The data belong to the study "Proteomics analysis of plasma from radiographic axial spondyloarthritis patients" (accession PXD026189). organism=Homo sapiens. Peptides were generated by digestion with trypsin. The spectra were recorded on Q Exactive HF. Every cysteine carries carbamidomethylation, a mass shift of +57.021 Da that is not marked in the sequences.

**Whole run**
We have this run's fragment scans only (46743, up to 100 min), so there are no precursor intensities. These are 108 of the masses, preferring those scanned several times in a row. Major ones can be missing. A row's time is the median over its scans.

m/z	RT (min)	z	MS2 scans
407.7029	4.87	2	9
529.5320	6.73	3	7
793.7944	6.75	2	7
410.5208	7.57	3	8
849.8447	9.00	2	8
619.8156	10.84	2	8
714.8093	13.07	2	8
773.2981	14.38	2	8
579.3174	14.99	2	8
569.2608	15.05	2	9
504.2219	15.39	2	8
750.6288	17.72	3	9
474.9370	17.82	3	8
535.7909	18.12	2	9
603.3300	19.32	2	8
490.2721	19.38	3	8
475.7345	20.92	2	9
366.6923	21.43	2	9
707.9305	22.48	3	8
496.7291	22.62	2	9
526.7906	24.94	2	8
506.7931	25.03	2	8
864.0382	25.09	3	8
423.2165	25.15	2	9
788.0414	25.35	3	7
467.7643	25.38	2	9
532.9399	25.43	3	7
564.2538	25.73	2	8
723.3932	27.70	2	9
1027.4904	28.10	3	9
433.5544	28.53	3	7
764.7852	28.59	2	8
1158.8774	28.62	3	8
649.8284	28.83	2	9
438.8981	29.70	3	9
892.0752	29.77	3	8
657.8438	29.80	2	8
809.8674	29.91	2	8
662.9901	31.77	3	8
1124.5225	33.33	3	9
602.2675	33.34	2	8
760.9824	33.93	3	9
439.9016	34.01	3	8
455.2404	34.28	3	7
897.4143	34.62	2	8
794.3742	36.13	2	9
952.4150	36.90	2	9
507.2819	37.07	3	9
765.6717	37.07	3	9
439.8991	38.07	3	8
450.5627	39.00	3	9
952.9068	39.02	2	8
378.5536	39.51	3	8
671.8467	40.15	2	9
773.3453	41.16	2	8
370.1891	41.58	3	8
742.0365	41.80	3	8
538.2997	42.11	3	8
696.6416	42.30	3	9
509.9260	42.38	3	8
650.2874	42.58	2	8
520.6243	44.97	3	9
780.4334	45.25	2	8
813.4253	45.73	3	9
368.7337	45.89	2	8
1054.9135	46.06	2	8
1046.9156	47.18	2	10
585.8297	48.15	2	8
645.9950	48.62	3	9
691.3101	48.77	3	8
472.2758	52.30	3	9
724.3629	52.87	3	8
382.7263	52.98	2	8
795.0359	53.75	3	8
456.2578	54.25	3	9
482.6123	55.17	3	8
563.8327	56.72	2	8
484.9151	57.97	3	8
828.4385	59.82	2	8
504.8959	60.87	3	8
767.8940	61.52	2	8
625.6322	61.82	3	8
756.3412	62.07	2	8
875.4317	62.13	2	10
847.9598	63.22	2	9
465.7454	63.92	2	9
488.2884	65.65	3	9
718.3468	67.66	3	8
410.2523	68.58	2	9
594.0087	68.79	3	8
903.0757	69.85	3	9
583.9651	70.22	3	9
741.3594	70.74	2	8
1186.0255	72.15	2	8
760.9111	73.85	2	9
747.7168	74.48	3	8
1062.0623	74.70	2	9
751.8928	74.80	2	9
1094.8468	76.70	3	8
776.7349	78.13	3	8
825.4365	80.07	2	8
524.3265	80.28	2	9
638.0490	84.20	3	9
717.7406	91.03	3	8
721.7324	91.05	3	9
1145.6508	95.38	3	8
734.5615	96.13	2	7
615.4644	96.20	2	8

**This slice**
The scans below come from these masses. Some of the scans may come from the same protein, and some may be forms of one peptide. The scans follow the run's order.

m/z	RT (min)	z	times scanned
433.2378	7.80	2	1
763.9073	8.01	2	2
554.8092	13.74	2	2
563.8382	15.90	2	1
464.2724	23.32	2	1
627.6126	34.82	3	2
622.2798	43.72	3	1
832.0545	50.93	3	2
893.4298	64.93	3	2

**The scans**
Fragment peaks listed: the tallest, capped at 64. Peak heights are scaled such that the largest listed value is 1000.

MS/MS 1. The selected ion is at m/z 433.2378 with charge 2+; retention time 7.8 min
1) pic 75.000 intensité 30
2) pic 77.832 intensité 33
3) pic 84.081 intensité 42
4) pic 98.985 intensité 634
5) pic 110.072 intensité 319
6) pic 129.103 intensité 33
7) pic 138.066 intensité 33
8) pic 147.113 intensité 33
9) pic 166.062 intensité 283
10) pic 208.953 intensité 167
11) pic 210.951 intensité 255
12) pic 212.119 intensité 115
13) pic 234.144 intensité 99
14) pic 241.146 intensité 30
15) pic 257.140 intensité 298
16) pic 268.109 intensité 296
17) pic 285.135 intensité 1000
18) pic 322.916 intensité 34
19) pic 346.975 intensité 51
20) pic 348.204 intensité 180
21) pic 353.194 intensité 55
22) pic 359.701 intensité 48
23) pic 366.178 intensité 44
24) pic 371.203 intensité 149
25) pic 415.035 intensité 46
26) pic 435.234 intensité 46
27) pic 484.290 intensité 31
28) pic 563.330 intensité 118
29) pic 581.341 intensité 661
Top hit: FHPLHSK
P(correct): 99%
Protein: Insulin-like growth factor-binding protein 3 (IGFBP3, P17936)
Labelled peaks:
1) pic 75.000 intensité 30 "unassigned"
2) pic 77.832 intensité 33 "unassigned"
3) pic 84.081 intensité 42 "imm. K-17"
4) pic 98.985 intensité 634 "unassigned"
5) pic 110.072 intensité 319 "imm. H"
6) pic 129.103 intensité 33 "y(1)-18"
7) pic 138.066 intensité 33 "unassigned"
8) pic 147.113 intensité 33 "y(1)"
9) pic 166.062 intensité 283 "unassigned"
10) pic 208.953 intensité 167 "unassigned"
11) pic 210.951 intensité 255 "unassigned"
12) pic 212.119 intensité 115 "unassigned"
13) pic 234.144 intensité 99 "y(2)"
14) pic 241.146 intensité 30 "unassigned"
15) pic 257.140 intensité 298 "a(2)"
16) pic 268.109 intensité 296 "unassigned"
17) pic 285.135 intensité 1000 "b(2)"
18) pic 322.916 intensité 34 "unassigned"
19) pic 346.975 intensité 51 "unassigned"
20) pic 348.204 intensité 180 "internal HPL"
21) pic 353.194 intensité 55 "y(3)-18"
22) pic 359.701 intensité 48 "y(6)^2"
23) pic 366.178 intensité 44 "unassigned"
24) pic 371.203 intensité 149 "y(3)"
25) pic 415.035 intensité 46 "unassigned"
26) pic 435.234 intensité 46 "internal PLHS"
27) pic 484.290 intensité 31 "y(4)"
28) pic 563.330 intensité 118 "y(5)-18"
29) pic 581.341 intensité 661 "y(5)"

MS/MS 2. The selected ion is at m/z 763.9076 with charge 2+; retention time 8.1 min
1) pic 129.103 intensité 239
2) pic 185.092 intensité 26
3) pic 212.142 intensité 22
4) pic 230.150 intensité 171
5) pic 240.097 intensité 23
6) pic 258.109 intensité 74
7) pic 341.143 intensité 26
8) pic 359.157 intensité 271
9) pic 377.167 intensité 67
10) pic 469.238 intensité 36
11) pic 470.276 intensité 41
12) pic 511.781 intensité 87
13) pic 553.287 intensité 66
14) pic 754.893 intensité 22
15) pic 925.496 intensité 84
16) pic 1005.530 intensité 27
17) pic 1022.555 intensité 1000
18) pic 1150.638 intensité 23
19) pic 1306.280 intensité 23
Top hit: SSTTKPPFKPHGSR
P(correct): 90%
Protein: Histidine-rich glycoprotein (HRG, P04196)
Labelled peaks:
1) pic 129.103 intensité 239 "unassigned"
2) pic 185.092 intensité 26 "unassigned"
3) pic 212.142 intensité 22 "unassigned"
4) pic 230.150 intensité 171 "internal TK"
5) pic 240.097 intensité 23 "unassigned"
6) pic 258.109 intensité 74 "b(3)-18"
7) pic 341.143 intensité 26 "unassigned"
8) pic 359.157 intensité 271 "b(4)-18"
9) pic 377.167 intensité 67 "b(4)"
10) pic 469.238 intensité 36 "unassigned"
11) pic 470.276 intensité 41 "internal KPPF"
12) pic 511.781 intensité 87 "y(9)^2"
13) pic 553.287 intensité 66 "y(5)"
14) pic 754.893 intensité 22 "parent-18^2"
15) pic 925.496 intensité 84 "y(8)"
16) pic 1005.530 intensité 27 "y(9)-17"
17) pic 1022.555 intensité 1000 "y(9)"
18) pic 1150.638 intensité 23 "y(10)"
19) pic 1306.280 intensité 23 "unassigned"

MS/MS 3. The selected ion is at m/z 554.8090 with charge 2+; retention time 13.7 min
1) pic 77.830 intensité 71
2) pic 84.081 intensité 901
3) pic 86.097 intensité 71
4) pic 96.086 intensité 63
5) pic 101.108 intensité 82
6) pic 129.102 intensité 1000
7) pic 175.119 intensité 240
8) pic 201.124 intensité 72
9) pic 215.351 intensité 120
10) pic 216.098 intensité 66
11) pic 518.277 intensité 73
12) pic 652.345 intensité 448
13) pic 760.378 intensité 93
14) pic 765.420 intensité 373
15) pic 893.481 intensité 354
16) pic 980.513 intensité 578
Top hit: KSQLVYQSR
P(correct): 99%
Protein: Galectin-3-binding protein (LGALS3BP, Q08380)
Labelled peaks:
1) pic 77.830 intensité 71 "unassigned"
2) pic 84.081 intensité 901 "imm. K-17"
3) pic 86.097 intensité 71 "imm. L/I"
4) pic 96.086 intensité 63 "unassigned"
5) pic 101.108 intensité 82 "a(1)"
6) pic 129.102 intensité 1000 "unassigned"
7) pic 175.119 intensité 240 "y(1)"
8) pic 201.124 intensité 72 "unassigned"
9) pic 215.351 intensité 120 "unassigned"
10) pic 216.098 intensité 66 "internal SQ"
11) pic 518.277 intensité 73 "unassigned"
12) pic 652.345 intensité 448 "y(5)"
13) pic 760.378 intensité 93 "unassigned"
14) pic 765.420 intensité 373 "y(6)"
15) pic 893.481 intensité 354 "y(7)"
16) pic 980.513 intensité 578 "y(8)"

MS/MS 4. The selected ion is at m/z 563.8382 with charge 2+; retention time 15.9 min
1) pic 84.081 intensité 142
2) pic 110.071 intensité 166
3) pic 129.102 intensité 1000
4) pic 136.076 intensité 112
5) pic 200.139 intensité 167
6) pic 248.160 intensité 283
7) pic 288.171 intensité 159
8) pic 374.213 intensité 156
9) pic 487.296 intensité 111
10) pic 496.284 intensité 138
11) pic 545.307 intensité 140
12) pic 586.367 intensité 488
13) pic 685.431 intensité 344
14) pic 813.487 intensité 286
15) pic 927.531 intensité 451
Top hit: AKNQVVIAAGR
P(correct): 99%
Protein: Phosphatidylinositol-glycan-specific phospholipase D (GPLD1, P80108)
Labelled peaks:
1) pic 84.081 intensité 142 "imm. K-17"
2) pic 110.071 intensité 166 "unassigned"
3) pic 129.102 intensité 1000 "unassigned"
4) pic 136.076 intensité 112 "unassigned"
5) pic 200.139 intensité 167 "b(2)"
6) pic 248.160 intensité 283 "unassigned"
7) pic 288.171 intensité 159 "unassigned"
8) pic 374.213 intensité 156 "y(4)"
9) pic 487.296 intensité 111 "y(5)"
10) pic 496.284 intensité 138 "unassigned"
11) pic 545.307 intensité 140 "unassigned"
12) pic 586.367 intensité 488 "y(6)"
13) pic 685.431 intensité 344 "y(7)"
14) pic 813.487 intensité 286 "y(8)"
15) pic 927.531 intensité 451 "y(9)"

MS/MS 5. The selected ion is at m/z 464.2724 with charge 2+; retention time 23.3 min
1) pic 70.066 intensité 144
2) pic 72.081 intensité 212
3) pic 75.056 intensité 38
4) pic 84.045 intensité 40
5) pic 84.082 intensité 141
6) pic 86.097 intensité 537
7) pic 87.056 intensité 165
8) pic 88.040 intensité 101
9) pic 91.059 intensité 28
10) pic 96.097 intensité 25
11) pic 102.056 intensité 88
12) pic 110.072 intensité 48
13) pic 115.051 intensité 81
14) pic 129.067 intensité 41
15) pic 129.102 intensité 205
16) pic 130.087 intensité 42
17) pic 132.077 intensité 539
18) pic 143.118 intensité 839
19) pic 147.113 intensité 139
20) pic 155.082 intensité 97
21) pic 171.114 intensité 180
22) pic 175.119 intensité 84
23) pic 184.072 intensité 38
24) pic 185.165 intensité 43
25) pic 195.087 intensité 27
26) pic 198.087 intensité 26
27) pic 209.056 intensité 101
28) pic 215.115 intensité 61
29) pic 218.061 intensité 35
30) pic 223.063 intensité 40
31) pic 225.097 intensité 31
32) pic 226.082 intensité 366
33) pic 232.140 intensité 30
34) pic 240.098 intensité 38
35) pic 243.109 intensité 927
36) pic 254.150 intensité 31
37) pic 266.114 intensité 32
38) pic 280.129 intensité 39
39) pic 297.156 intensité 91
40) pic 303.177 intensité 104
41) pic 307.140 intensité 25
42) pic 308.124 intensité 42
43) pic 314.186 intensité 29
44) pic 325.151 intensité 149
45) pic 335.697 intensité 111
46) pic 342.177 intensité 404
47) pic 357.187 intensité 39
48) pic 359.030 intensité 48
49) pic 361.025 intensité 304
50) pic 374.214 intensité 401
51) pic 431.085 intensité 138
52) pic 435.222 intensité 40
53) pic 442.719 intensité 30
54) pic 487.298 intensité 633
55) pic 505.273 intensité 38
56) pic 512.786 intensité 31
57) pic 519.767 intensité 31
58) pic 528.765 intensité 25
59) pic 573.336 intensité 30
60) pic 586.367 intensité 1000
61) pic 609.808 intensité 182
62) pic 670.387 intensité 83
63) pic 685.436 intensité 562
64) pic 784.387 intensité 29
Against scan 4, the neutral mass is about 199.13 Da lighter. Recurring here: that scan's y(4), y(5), y(6) and y(7).
Top hit: NQVVIAAGR
P(correct): 99%
Protein: Phosphatidylinositol-glycan-specific phospholipase D (GPLD1, P80108)
Labelled peaks:
1) pic 70.066 intensité 144 "unassigned"
2) pic 72.081 intensité 212 "imm. V"
3) pic 75.056 intensité 38 "unassigned"
4) pic 84.045 intensité 40 "imm. Q-17"
5) pic 84.082 intensité 141 "unassigned"
6) pic 86.097 intensité 537 "imm. L/I"
7) pic 87.056 intensité 165 "a(1)"
8) pic 88.040 intensité 101 "unassigned"
9) pic 91.059 intensité 28 "unassigned"
10) pic 96.097 intensité 25 "unassigned"
11) pic 102.056 intensité 88 "unassigned"
12) pic 110.072 intensité 48 "unassigned"
13) pic 115.051 intensité 81 "unassigned"
14) pic 129.067 intensité 41 "internal AG"
15) pic 129.102 intensité 205 "unassigned"
16) pic 130.087 intensité 42 "unassigned"
17) pic 132.077 intensité 539 "unassigned"
18) pic 143.118 intensité 839 "unassigned"
19) pic 147.113 intensité 139 "unassigned"
20) pic 155.082 intensité 97 "unassigned"
21) pic 171.114 intensité 180 "unassigned"
22) pic 175.119 intensité 84 "y(1)"
23) pic 184.072 intensité 38 "unassigned"
24) pic 185.165 intensité 43 "unassigned"
25) pic 195.087 intensité 27 "unassigned"
26) pic 198.087 intensité 26 "unassigned"
27) pic 209.056 intensité 101 "unassigned"
28) pic 215.115 intensité 61 "a(2)"
29) pic 218.061 intensité 35 "unassigned"
30) pic 223.063 intensité 40 "unassigned"
31) pic 225.097 intensité 31 "b(2)-18"
32) pic 226.082 intensité 366 "b(2)-17"
33) pic 232.140 intensité 30 "y(2)"
34) pic 240.098 intensité 38 "unassigned"
35) pic 243.109 intensité 927 "b(2)"
36) pic 254.150 intensité 31 "unassigned"
37) pic 266.114 intensité 32 "unassigned"
38) pic 280.129 intensité 39 "unassigned"
39) pic 297.156 intensité 91 "unassigned"
40) pic 303.177 intensité 104 "y(3)"
41) pic 307.140 intensité 25 "unassigned"
42) pic 308.124 intensité 42 "unassigned"
43) pic 314.186 intensité 29 "a(3)"
44) pic 325.151 intensité 149 "b(3)-17"
45) pic 335.697 intensité 111 "unassigned"
46) pic 342.177 intensité 404 "b(3)"
47) pic 357.187 intensité 39 "y(4)-17"
48) pic 359.030 intensité 48 "unassigned"
49) pic 361.025 intensité 304 "unassigned"
50) pic 374.214 intensité 401 "y(4)"
51) pic 431.085 intensité 138 "unassigned"
52) pic 435.222 intensité 40 "unassigned"
53) pic 442.719 intensité 30 "unassigned"
54) pic 487.298 intensité 633 "y(5)"
55) pic 505.273 intensité 38 "unassigned"
56) pic 512.786 intensité 31 "unassigned"
57) pic 519.767 intensité 31 "unassigned"
58) pic 528.765 intensité 25 "unassigned"
59) pic 573.336 intensité 30 "unassigned"
60) pic 586.367 intensité 1000 "y(6)"
61) pic 609.808 intensité 182 "unassigned"
62) pic 670.387 intensité 83 "unassigned"
63) pic 685.436 intensité 562 "y(7)"
64) pic 784.387 intensité 29 "unassigned"

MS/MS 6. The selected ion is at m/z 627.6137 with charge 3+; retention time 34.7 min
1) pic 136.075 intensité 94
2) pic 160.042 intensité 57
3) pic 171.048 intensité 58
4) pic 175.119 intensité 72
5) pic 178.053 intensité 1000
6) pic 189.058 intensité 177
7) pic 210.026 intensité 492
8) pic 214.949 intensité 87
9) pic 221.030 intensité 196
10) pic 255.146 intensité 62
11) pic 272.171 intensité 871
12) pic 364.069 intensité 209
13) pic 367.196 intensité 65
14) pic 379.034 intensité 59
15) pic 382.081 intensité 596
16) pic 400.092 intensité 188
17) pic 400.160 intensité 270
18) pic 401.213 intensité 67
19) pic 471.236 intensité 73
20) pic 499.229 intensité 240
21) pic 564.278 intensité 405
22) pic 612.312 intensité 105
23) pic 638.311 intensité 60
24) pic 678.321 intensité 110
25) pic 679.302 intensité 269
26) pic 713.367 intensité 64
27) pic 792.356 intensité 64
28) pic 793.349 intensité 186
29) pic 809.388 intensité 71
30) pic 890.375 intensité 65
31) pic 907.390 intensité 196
Top hit: FDHVITNM(ox)NNN(deam)YEPR
P(correct): 90%
Lower-ranked matches: FDHVITNM(ox)NN(deam)NYEPR - 10%
Protein: Complement C1q subcomponent subunit B (C1QB, P02746)
Labelled peaks (first sequence):
1) pic 136.075 intensité 94 "imm. Y"
2) pic 160.042 intensité 57 "unassigned"
3) pic 171.048 intensité 58 "unassigned"
4) pic 175.119 intensité 72 "y(1)"
5) pic 178.053 intensité 1000 "unassigned"
6) pic 189.058 intensité 177 "unassigned"
7) pic 210.026 intensité 492 "unassigned"
8) pic 214.949 intensité 87 "unassigned"
9) pic 221.030 intensité 196 "unassigned"
10) pic 255.146 intensité 62 "y(2)-17"
11) pic 272.171 intensité 871 "y(2)"
12) pic 364.069 intensité 209 "unassigned"
13) pic 367.196 intensité 65 "unassigned"
14) pic 379.034 intensité 59 "unassigned"
15) pic 382.081 intensité 596 "unassigned"
16) pic 400.092 intensité 188 "unassigned"
17) pic 400.160 intensité 270 "b(3)"
18) pic 401.213 intensité 67 "y(3)"
19) pic 471.236 intensité 73 "a(4)"
20) pic 499.229 intensité 240 "b(4)"
21) pic 564.278 intensité 405 "y(4)"
22) pic 612.312 intensité 105 "b(5)"
23) pic 638.311 intensité 60 "unassigned"
24) pic 678.321 intensité 110 "unassigned"
25) pic 679.302 intensité 269 "y(5)"
26) pic 713.367 intensité 64 "b(6)"
27) pic 792.356 intensité 64 "unassigned"
28) pic 793.349 intensité 186 "y(6)"
29) pic 809.388 intensité 71 "b(7)-18"
30) pic 890.375 intensité 65 "unassigned"
31) pic 907.390 intensité 196 "y(7)"

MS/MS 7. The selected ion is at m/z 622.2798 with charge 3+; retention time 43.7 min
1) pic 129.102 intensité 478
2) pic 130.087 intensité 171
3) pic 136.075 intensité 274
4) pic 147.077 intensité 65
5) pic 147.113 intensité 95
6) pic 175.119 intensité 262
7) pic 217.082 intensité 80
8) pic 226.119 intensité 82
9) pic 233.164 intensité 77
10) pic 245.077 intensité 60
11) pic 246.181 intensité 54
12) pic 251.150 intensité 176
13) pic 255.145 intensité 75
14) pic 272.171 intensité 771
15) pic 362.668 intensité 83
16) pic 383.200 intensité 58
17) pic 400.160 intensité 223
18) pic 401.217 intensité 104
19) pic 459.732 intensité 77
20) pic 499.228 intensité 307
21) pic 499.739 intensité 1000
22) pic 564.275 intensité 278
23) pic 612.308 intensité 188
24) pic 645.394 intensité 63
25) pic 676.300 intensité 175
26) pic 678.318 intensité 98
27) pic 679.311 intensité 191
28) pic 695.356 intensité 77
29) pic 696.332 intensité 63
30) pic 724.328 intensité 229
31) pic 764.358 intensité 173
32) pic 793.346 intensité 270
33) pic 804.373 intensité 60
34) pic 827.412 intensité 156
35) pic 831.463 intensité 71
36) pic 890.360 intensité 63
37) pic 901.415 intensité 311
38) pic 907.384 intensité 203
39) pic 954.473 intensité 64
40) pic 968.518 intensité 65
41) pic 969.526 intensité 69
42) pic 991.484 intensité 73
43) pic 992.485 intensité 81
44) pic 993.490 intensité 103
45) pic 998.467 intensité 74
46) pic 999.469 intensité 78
Compared with scan 6, the neutral mass is about 16.00 Da lighter. Shared peaks include that scan's b(4), b(5), y(1), y(2), y(3), y(4), y(6) and y(7).
Top hit: FDHVITNMNN(deam)NYEPR
P(correct): 55%
Lower-ranked matches: FDHVITNMNNN(deam)YEPR - 40%
Protein: Complement C1q subcomponent subunit B (C1QB, P02746)
Labelled peaks (first sequence):
1) pic 129.102 intensité 478 "unassigned"
2) pic 130.087 intensité 171 "unassigned"
3) pic 136.075 intensité 274 "imm. Y"
4) pic 147.077 intensité 65 "unassigned"
5) pic 147.113 intensité 95 "unassigned"
6) pic 175.119 intensité 262 "y(1)"
7) pic 217.082 intensité 80 "unassigned"
8) pic 226.119 intensité 82 "unassigned"
9) pic 233.164 intensité 77 "unassigned"
10) pic 245.077 intensité 60 "unassigned"
11) pic 246.181 intensité 54 "unassigned"
12) pic 251.150 intensité 176 "unassigned"
13) pic 255.145 intensité 75 "y(2)-17"
14) pic 272.171 intensité 771 "y(2)"
15) pic 362.668 intensité 83 "unassigned"
16) pic 383.200 intensité 58 "y(3)-18"
17) pic 400.160 intensité 223 "b(3)"
18) pic 401.217 intensité 104 "y(3)"
19) pic 459.732 intensité 77 "unassigned"
20) pic 499.228 intensité 307 "b(4)"
21) pic 499.739 intensité 1000 "unassigned"
22) pic 564.275 intensité 278 "y(4)"
23) pic 612.308 intensité 188 "b(5)"
24) pic 645.394 intensité 63 "unassigned"
25) pic 676.300 intensité 175 "unassigned"
26) pic 678.318 intensité 98 "y(5)"
27) pic 679.311 intensité 191 "unassigned"
28) pic 695.356 intensité 77 "b(6)-18"
29) pic 696.332 intensité 63 "unassigned"
30) pic 724.328 intensité 229 "y(12)-18^2"
31) pic 764.358 intensité 173 "unassigned"
32) pic 793.346 intensité 270 "y(6)"
33) pic 804.373 intensité 60 "unassigned"
34) pic 827.412 intensité 156 "unassigned"
35) pic 831.463 intensité 71 "unassigned"
36) pic 890.360 intensité 63 "y(7)-17"
37) pic 901.415 intensité 311 "unassigned"
38) pic 907.384 intensité 203 "y(7)"
39) pic 954.473 intensité 64 "unassigned"
40) pic 968.518 intensité 65 "unassigned"
41) pic 969.526 intensité 69 "unassigned"
42) pic 991.484 intensité 73 "unassigned"
43) pic 992.485 intensité 81 "unassigned"
44) pic 993.490 intensité 103 "unassigned"
45) pic 998.467 intensité 74 "unassigned"
46) pic 999.469 intensité 78 "unassigned"

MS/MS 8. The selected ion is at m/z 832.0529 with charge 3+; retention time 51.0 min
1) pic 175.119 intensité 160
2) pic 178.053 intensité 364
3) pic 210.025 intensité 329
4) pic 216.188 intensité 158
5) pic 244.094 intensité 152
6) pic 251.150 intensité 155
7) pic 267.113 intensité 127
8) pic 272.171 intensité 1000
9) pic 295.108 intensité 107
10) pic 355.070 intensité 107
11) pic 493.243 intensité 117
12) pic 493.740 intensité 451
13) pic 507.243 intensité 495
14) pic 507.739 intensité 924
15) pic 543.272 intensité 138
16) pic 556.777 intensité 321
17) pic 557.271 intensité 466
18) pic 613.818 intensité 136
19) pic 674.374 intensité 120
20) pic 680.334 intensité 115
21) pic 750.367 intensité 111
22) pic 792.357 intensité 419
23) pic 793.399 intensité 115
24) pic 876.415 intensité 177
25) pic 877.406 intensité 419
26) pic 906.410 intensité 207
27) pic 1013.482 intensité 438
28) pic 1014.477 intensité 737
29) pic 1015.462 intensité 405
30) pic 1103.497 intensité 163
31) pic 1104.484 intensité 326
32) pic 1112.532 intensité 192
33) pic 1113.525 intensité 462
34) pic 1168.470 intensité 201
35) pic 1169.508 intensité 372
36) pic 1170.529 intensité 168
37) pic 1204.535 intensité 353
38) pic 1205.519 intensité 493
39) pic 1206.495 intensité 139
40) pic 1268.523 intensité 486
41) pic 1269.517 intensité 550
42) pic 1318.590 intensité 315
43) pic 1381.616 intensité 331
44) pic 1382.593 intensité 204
Top hit: DQTIRFDHVITN(deam)M(ox)NNNYEPR
P(correct): 20%
Lower-ranked matches: DQ(deam)TIRFDHVITNM(ox)NNNYEPR - 10%
Protein: Complement C1q subcomponent subunit B (C1QB, P02746), if the peptide is right
Labelled peaks (first sequence):
1) pic 175.119 intensité 160 "y(1)"
2) pic 178.053 intensité 364 "unassigned"
3) pic 210.025 intensité 329 "unassigned"
4) pic 216.188 intensité 158 "unassigned"
5) pic 244.094 intensité 152 "b(2)"
6) pic 251.150 intensité 155 "unassigned"
7) pic 267.113 intensité 127 "unassigned"
8) pic 272.171 intensité 1000 "y(2)"
9) pic 295.108 intensité 107 "unassigned"
10) pic 355.070 intensité 107 "unassigned"
11) pic 493.243 intensité 117 "unassigned"
12) pic 493.740 intensité 451 "unassigned"
13) pic 507.243 intensité 495 "b(8)^2"
14) pic 507.739 intensité 924 "unassigned"
15) pic 543.272 intensité 138 "unassigned"
16) pic 556.777 intensité 321 "b(9)^2"
17) pic 557.271 intensité 466 "unassigned"
18) pic 613.818 intensité 136 "unassigned"
19) pic 674.374 intensité 120 "unassigned"
20) pic 680.334 intensité 115 "unassigned"
21) pic 750.367 intensité 111 "unassigned"
22) pic 792.357 intensité 419 "y(6)"
23) pic 793.399 intensité 115 "unassigned"
24) pic 876.415 intensité 177 "b(7)"
25) pic 877.406 intensité 419 "unassigned"
26) pic 906.410 intensité 207 "y(7)"
27) pic 1013.482 intensité 438 "b(8)"
28) pic 1014.477 intensité 737 "unassigned"
29) pic 1015.462 intensité 405 "unassigned"
30) pic 1103.497 intensité 163 "b(18)-17^2"
31) pic 1104.484 intensité 326 "unassigned"
32) pic 1112.532 intensité 192 "b(9)"
33) pic 1113.525 intensité 462 "unassigned"
34) pic 1168.470 intensité 201 "y(9)"
35) pic 1169.508 intensité 372 "unassigned"
36) pic 1170.529 intensité 168 "unassigned"
37) pic 1204.535 intensité 353 "unassigned"
38) pic 1205.519 intensité 493 "y(10)-64"
39) pic 1206.495 intensité 139 "unassigned"
40) pic 1268.523 intensité 486 "unassigned"
41) pic 1269.517 intensité 550 "y(10)"
42) pic 1318.590 intensité 315 "unassigned"
43) pic 1381.616 intensité 331 "unassigned"
44) pic 1382.593 intensité 204 "y(11)"

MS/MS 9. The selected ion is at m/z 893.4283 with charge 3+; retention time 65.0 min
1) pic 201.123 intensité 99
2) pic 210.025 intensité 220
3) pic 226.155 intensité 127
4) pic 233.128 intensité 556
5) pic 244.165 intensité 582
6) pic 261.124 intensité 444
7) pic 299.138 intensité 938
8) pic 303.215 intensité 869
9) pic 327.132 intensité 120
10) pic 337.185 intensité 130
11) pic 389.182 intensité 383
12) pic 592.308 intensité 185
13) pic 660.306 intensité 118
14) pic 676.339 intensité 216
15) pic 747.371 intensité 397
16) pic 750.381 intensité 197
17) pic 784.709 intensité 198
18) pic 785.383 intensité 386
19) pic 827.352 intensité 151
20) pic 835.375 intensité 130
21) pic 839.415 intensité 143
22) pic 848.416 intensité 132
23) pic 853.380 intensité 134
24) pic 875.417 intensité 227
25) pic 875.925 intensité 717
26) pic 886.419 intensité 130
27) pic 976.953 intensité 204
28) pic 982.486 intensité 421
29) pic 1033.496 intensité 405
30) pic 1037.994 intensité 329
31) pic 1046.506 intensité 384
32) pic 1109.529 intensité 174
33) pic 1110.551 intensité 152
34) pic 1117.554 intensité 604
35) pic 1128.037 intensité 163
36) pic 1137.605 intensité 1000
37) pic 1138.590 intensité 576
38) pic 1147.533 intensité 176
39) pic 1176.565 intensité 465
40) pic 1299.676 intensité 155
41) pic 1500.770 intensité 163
Top hit: YYPYQSFQ(deam)TPQHPSFLFQDKR
P(correct): 65%
Lower-ranked matches: YYPYQSFQTPQ(deam)HPSFLFQDKR - 10%
Protein: Galectin-3-binding protein (LGALS3BP, Q08380), if the peptide is right
Labelled peaks (first sequence):
1) pic 201.123 intensité 99 "unassigned"
2) pic 210.025 intensité 220 "unassigned"
3) pic 226.155 intensité 127 "unassigned"
4) pic 233.128 intensité 556 "unassigned"
5) pic 244.165 intensité 582 "unassigned"
6) pic 261.124 intensité 444 "unassigned"
7) pic 299.138 intensité 938 "a(2)"
8) pic 303.215 intensité 869 "y(2)"
9) pic 327.132 intensité 120 "b(2)"
10) pic 337.185 intensité 130 "unassigned"
11) pic 389.182 intensité 383 "internal PYQ"
12) pic 592.308 intensité 185 "internal PSFLF"
13) pic 660.306 intensité 118 "unassigned"
14) pic 676.339 intensité 216 "y(5)-17"
15) pic 747.371 intensité 397 "unassigned"
16) pic 750.381 intensité 197 "y(12)^2"
17) pic 784.709 intensité 198 "y(19)^3"
18) pic 785.383 intensité 386 "unassigned"
19) pic 827.352 intensité 151 "unassigned"
20) pic 835.375 intensité 130 "unassigned"
21) pic 839.415 intensité 143 "unassigned"
22) pic 848.416 intensité 132 "unassigned"
23) pic 853.380 intensité 134 "unassigned"
24) pic 875.417 intensité 227 "unassigned"
25) pic 875.925 intensité 717 "unassigned"
26) pic 886.419 intensité 130 "unassigned"
27) pic 976.953 intensité 204 "unassigned"
28) pic 982.486 intensité 421 "y(16)^2"
29) pic 1033.496 intensité 405 "unassigned"
30) pic 1037.994 intensité 329 "y(17)-17^2"
31) pic 1046.506 intensité 384 "y(17)^2"
32) pic 1109.529 intensité 174 "unassigned"
33) pic 1110.551 intensité 152 "unassigned"
34) pic 1117.554 intensité 604 "unassigned"
35) pic 1128.037 intensité 163 "y(18)^2"
36) pic 1137.605 intensité 1000 "y(9)"
37) pic 1138.590 intensité 576 "unassigned"
38) pic 1147.533 intensité 176 "unassigned"
39) pic 1176.565 intensité 465 "y(19)^2"
40) pic 1299.676 intensité 155 "unassigned"
41) pic 1500.770 intensité 163 "unassigned"

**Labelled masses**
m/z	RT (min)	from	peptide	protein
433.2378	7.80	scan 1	FHPLHSK	IGFBP3
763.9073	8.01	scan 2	SSTTKPPFKPHGSR	HRG
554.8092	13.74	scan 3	KSQLVYQSR	LGALS3BP
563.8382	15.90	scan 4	AKNQVVIAAGR	GPLD1
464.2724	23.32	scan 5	NQVVIAAGR	GPLD1
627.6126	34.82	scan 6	FDHVITNM(ox)NNN(deam)YEPR (site uncertain)	C1QB
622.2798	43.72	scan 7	FDHVITNMNN(deam)NYEPR (site uncertain)	C1QB
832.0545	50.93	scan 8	DQTIRFDHVITN(deam)M(ox)NNNYEPR (only a guess)	C1QB, if the peptide is right
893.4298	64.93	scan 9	YYPYQSFQ(deam)TPQHPSFLFQDKR (uncertain)	LGALS3BP, if the peptide is right

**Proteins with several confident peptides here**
- Scans 4 and 5: 2 peptides of Phosphatidylinositol-glycan-specific phospholipase D (GPLD1, P80108). These scans cover residues 811-821 of its 840 residues.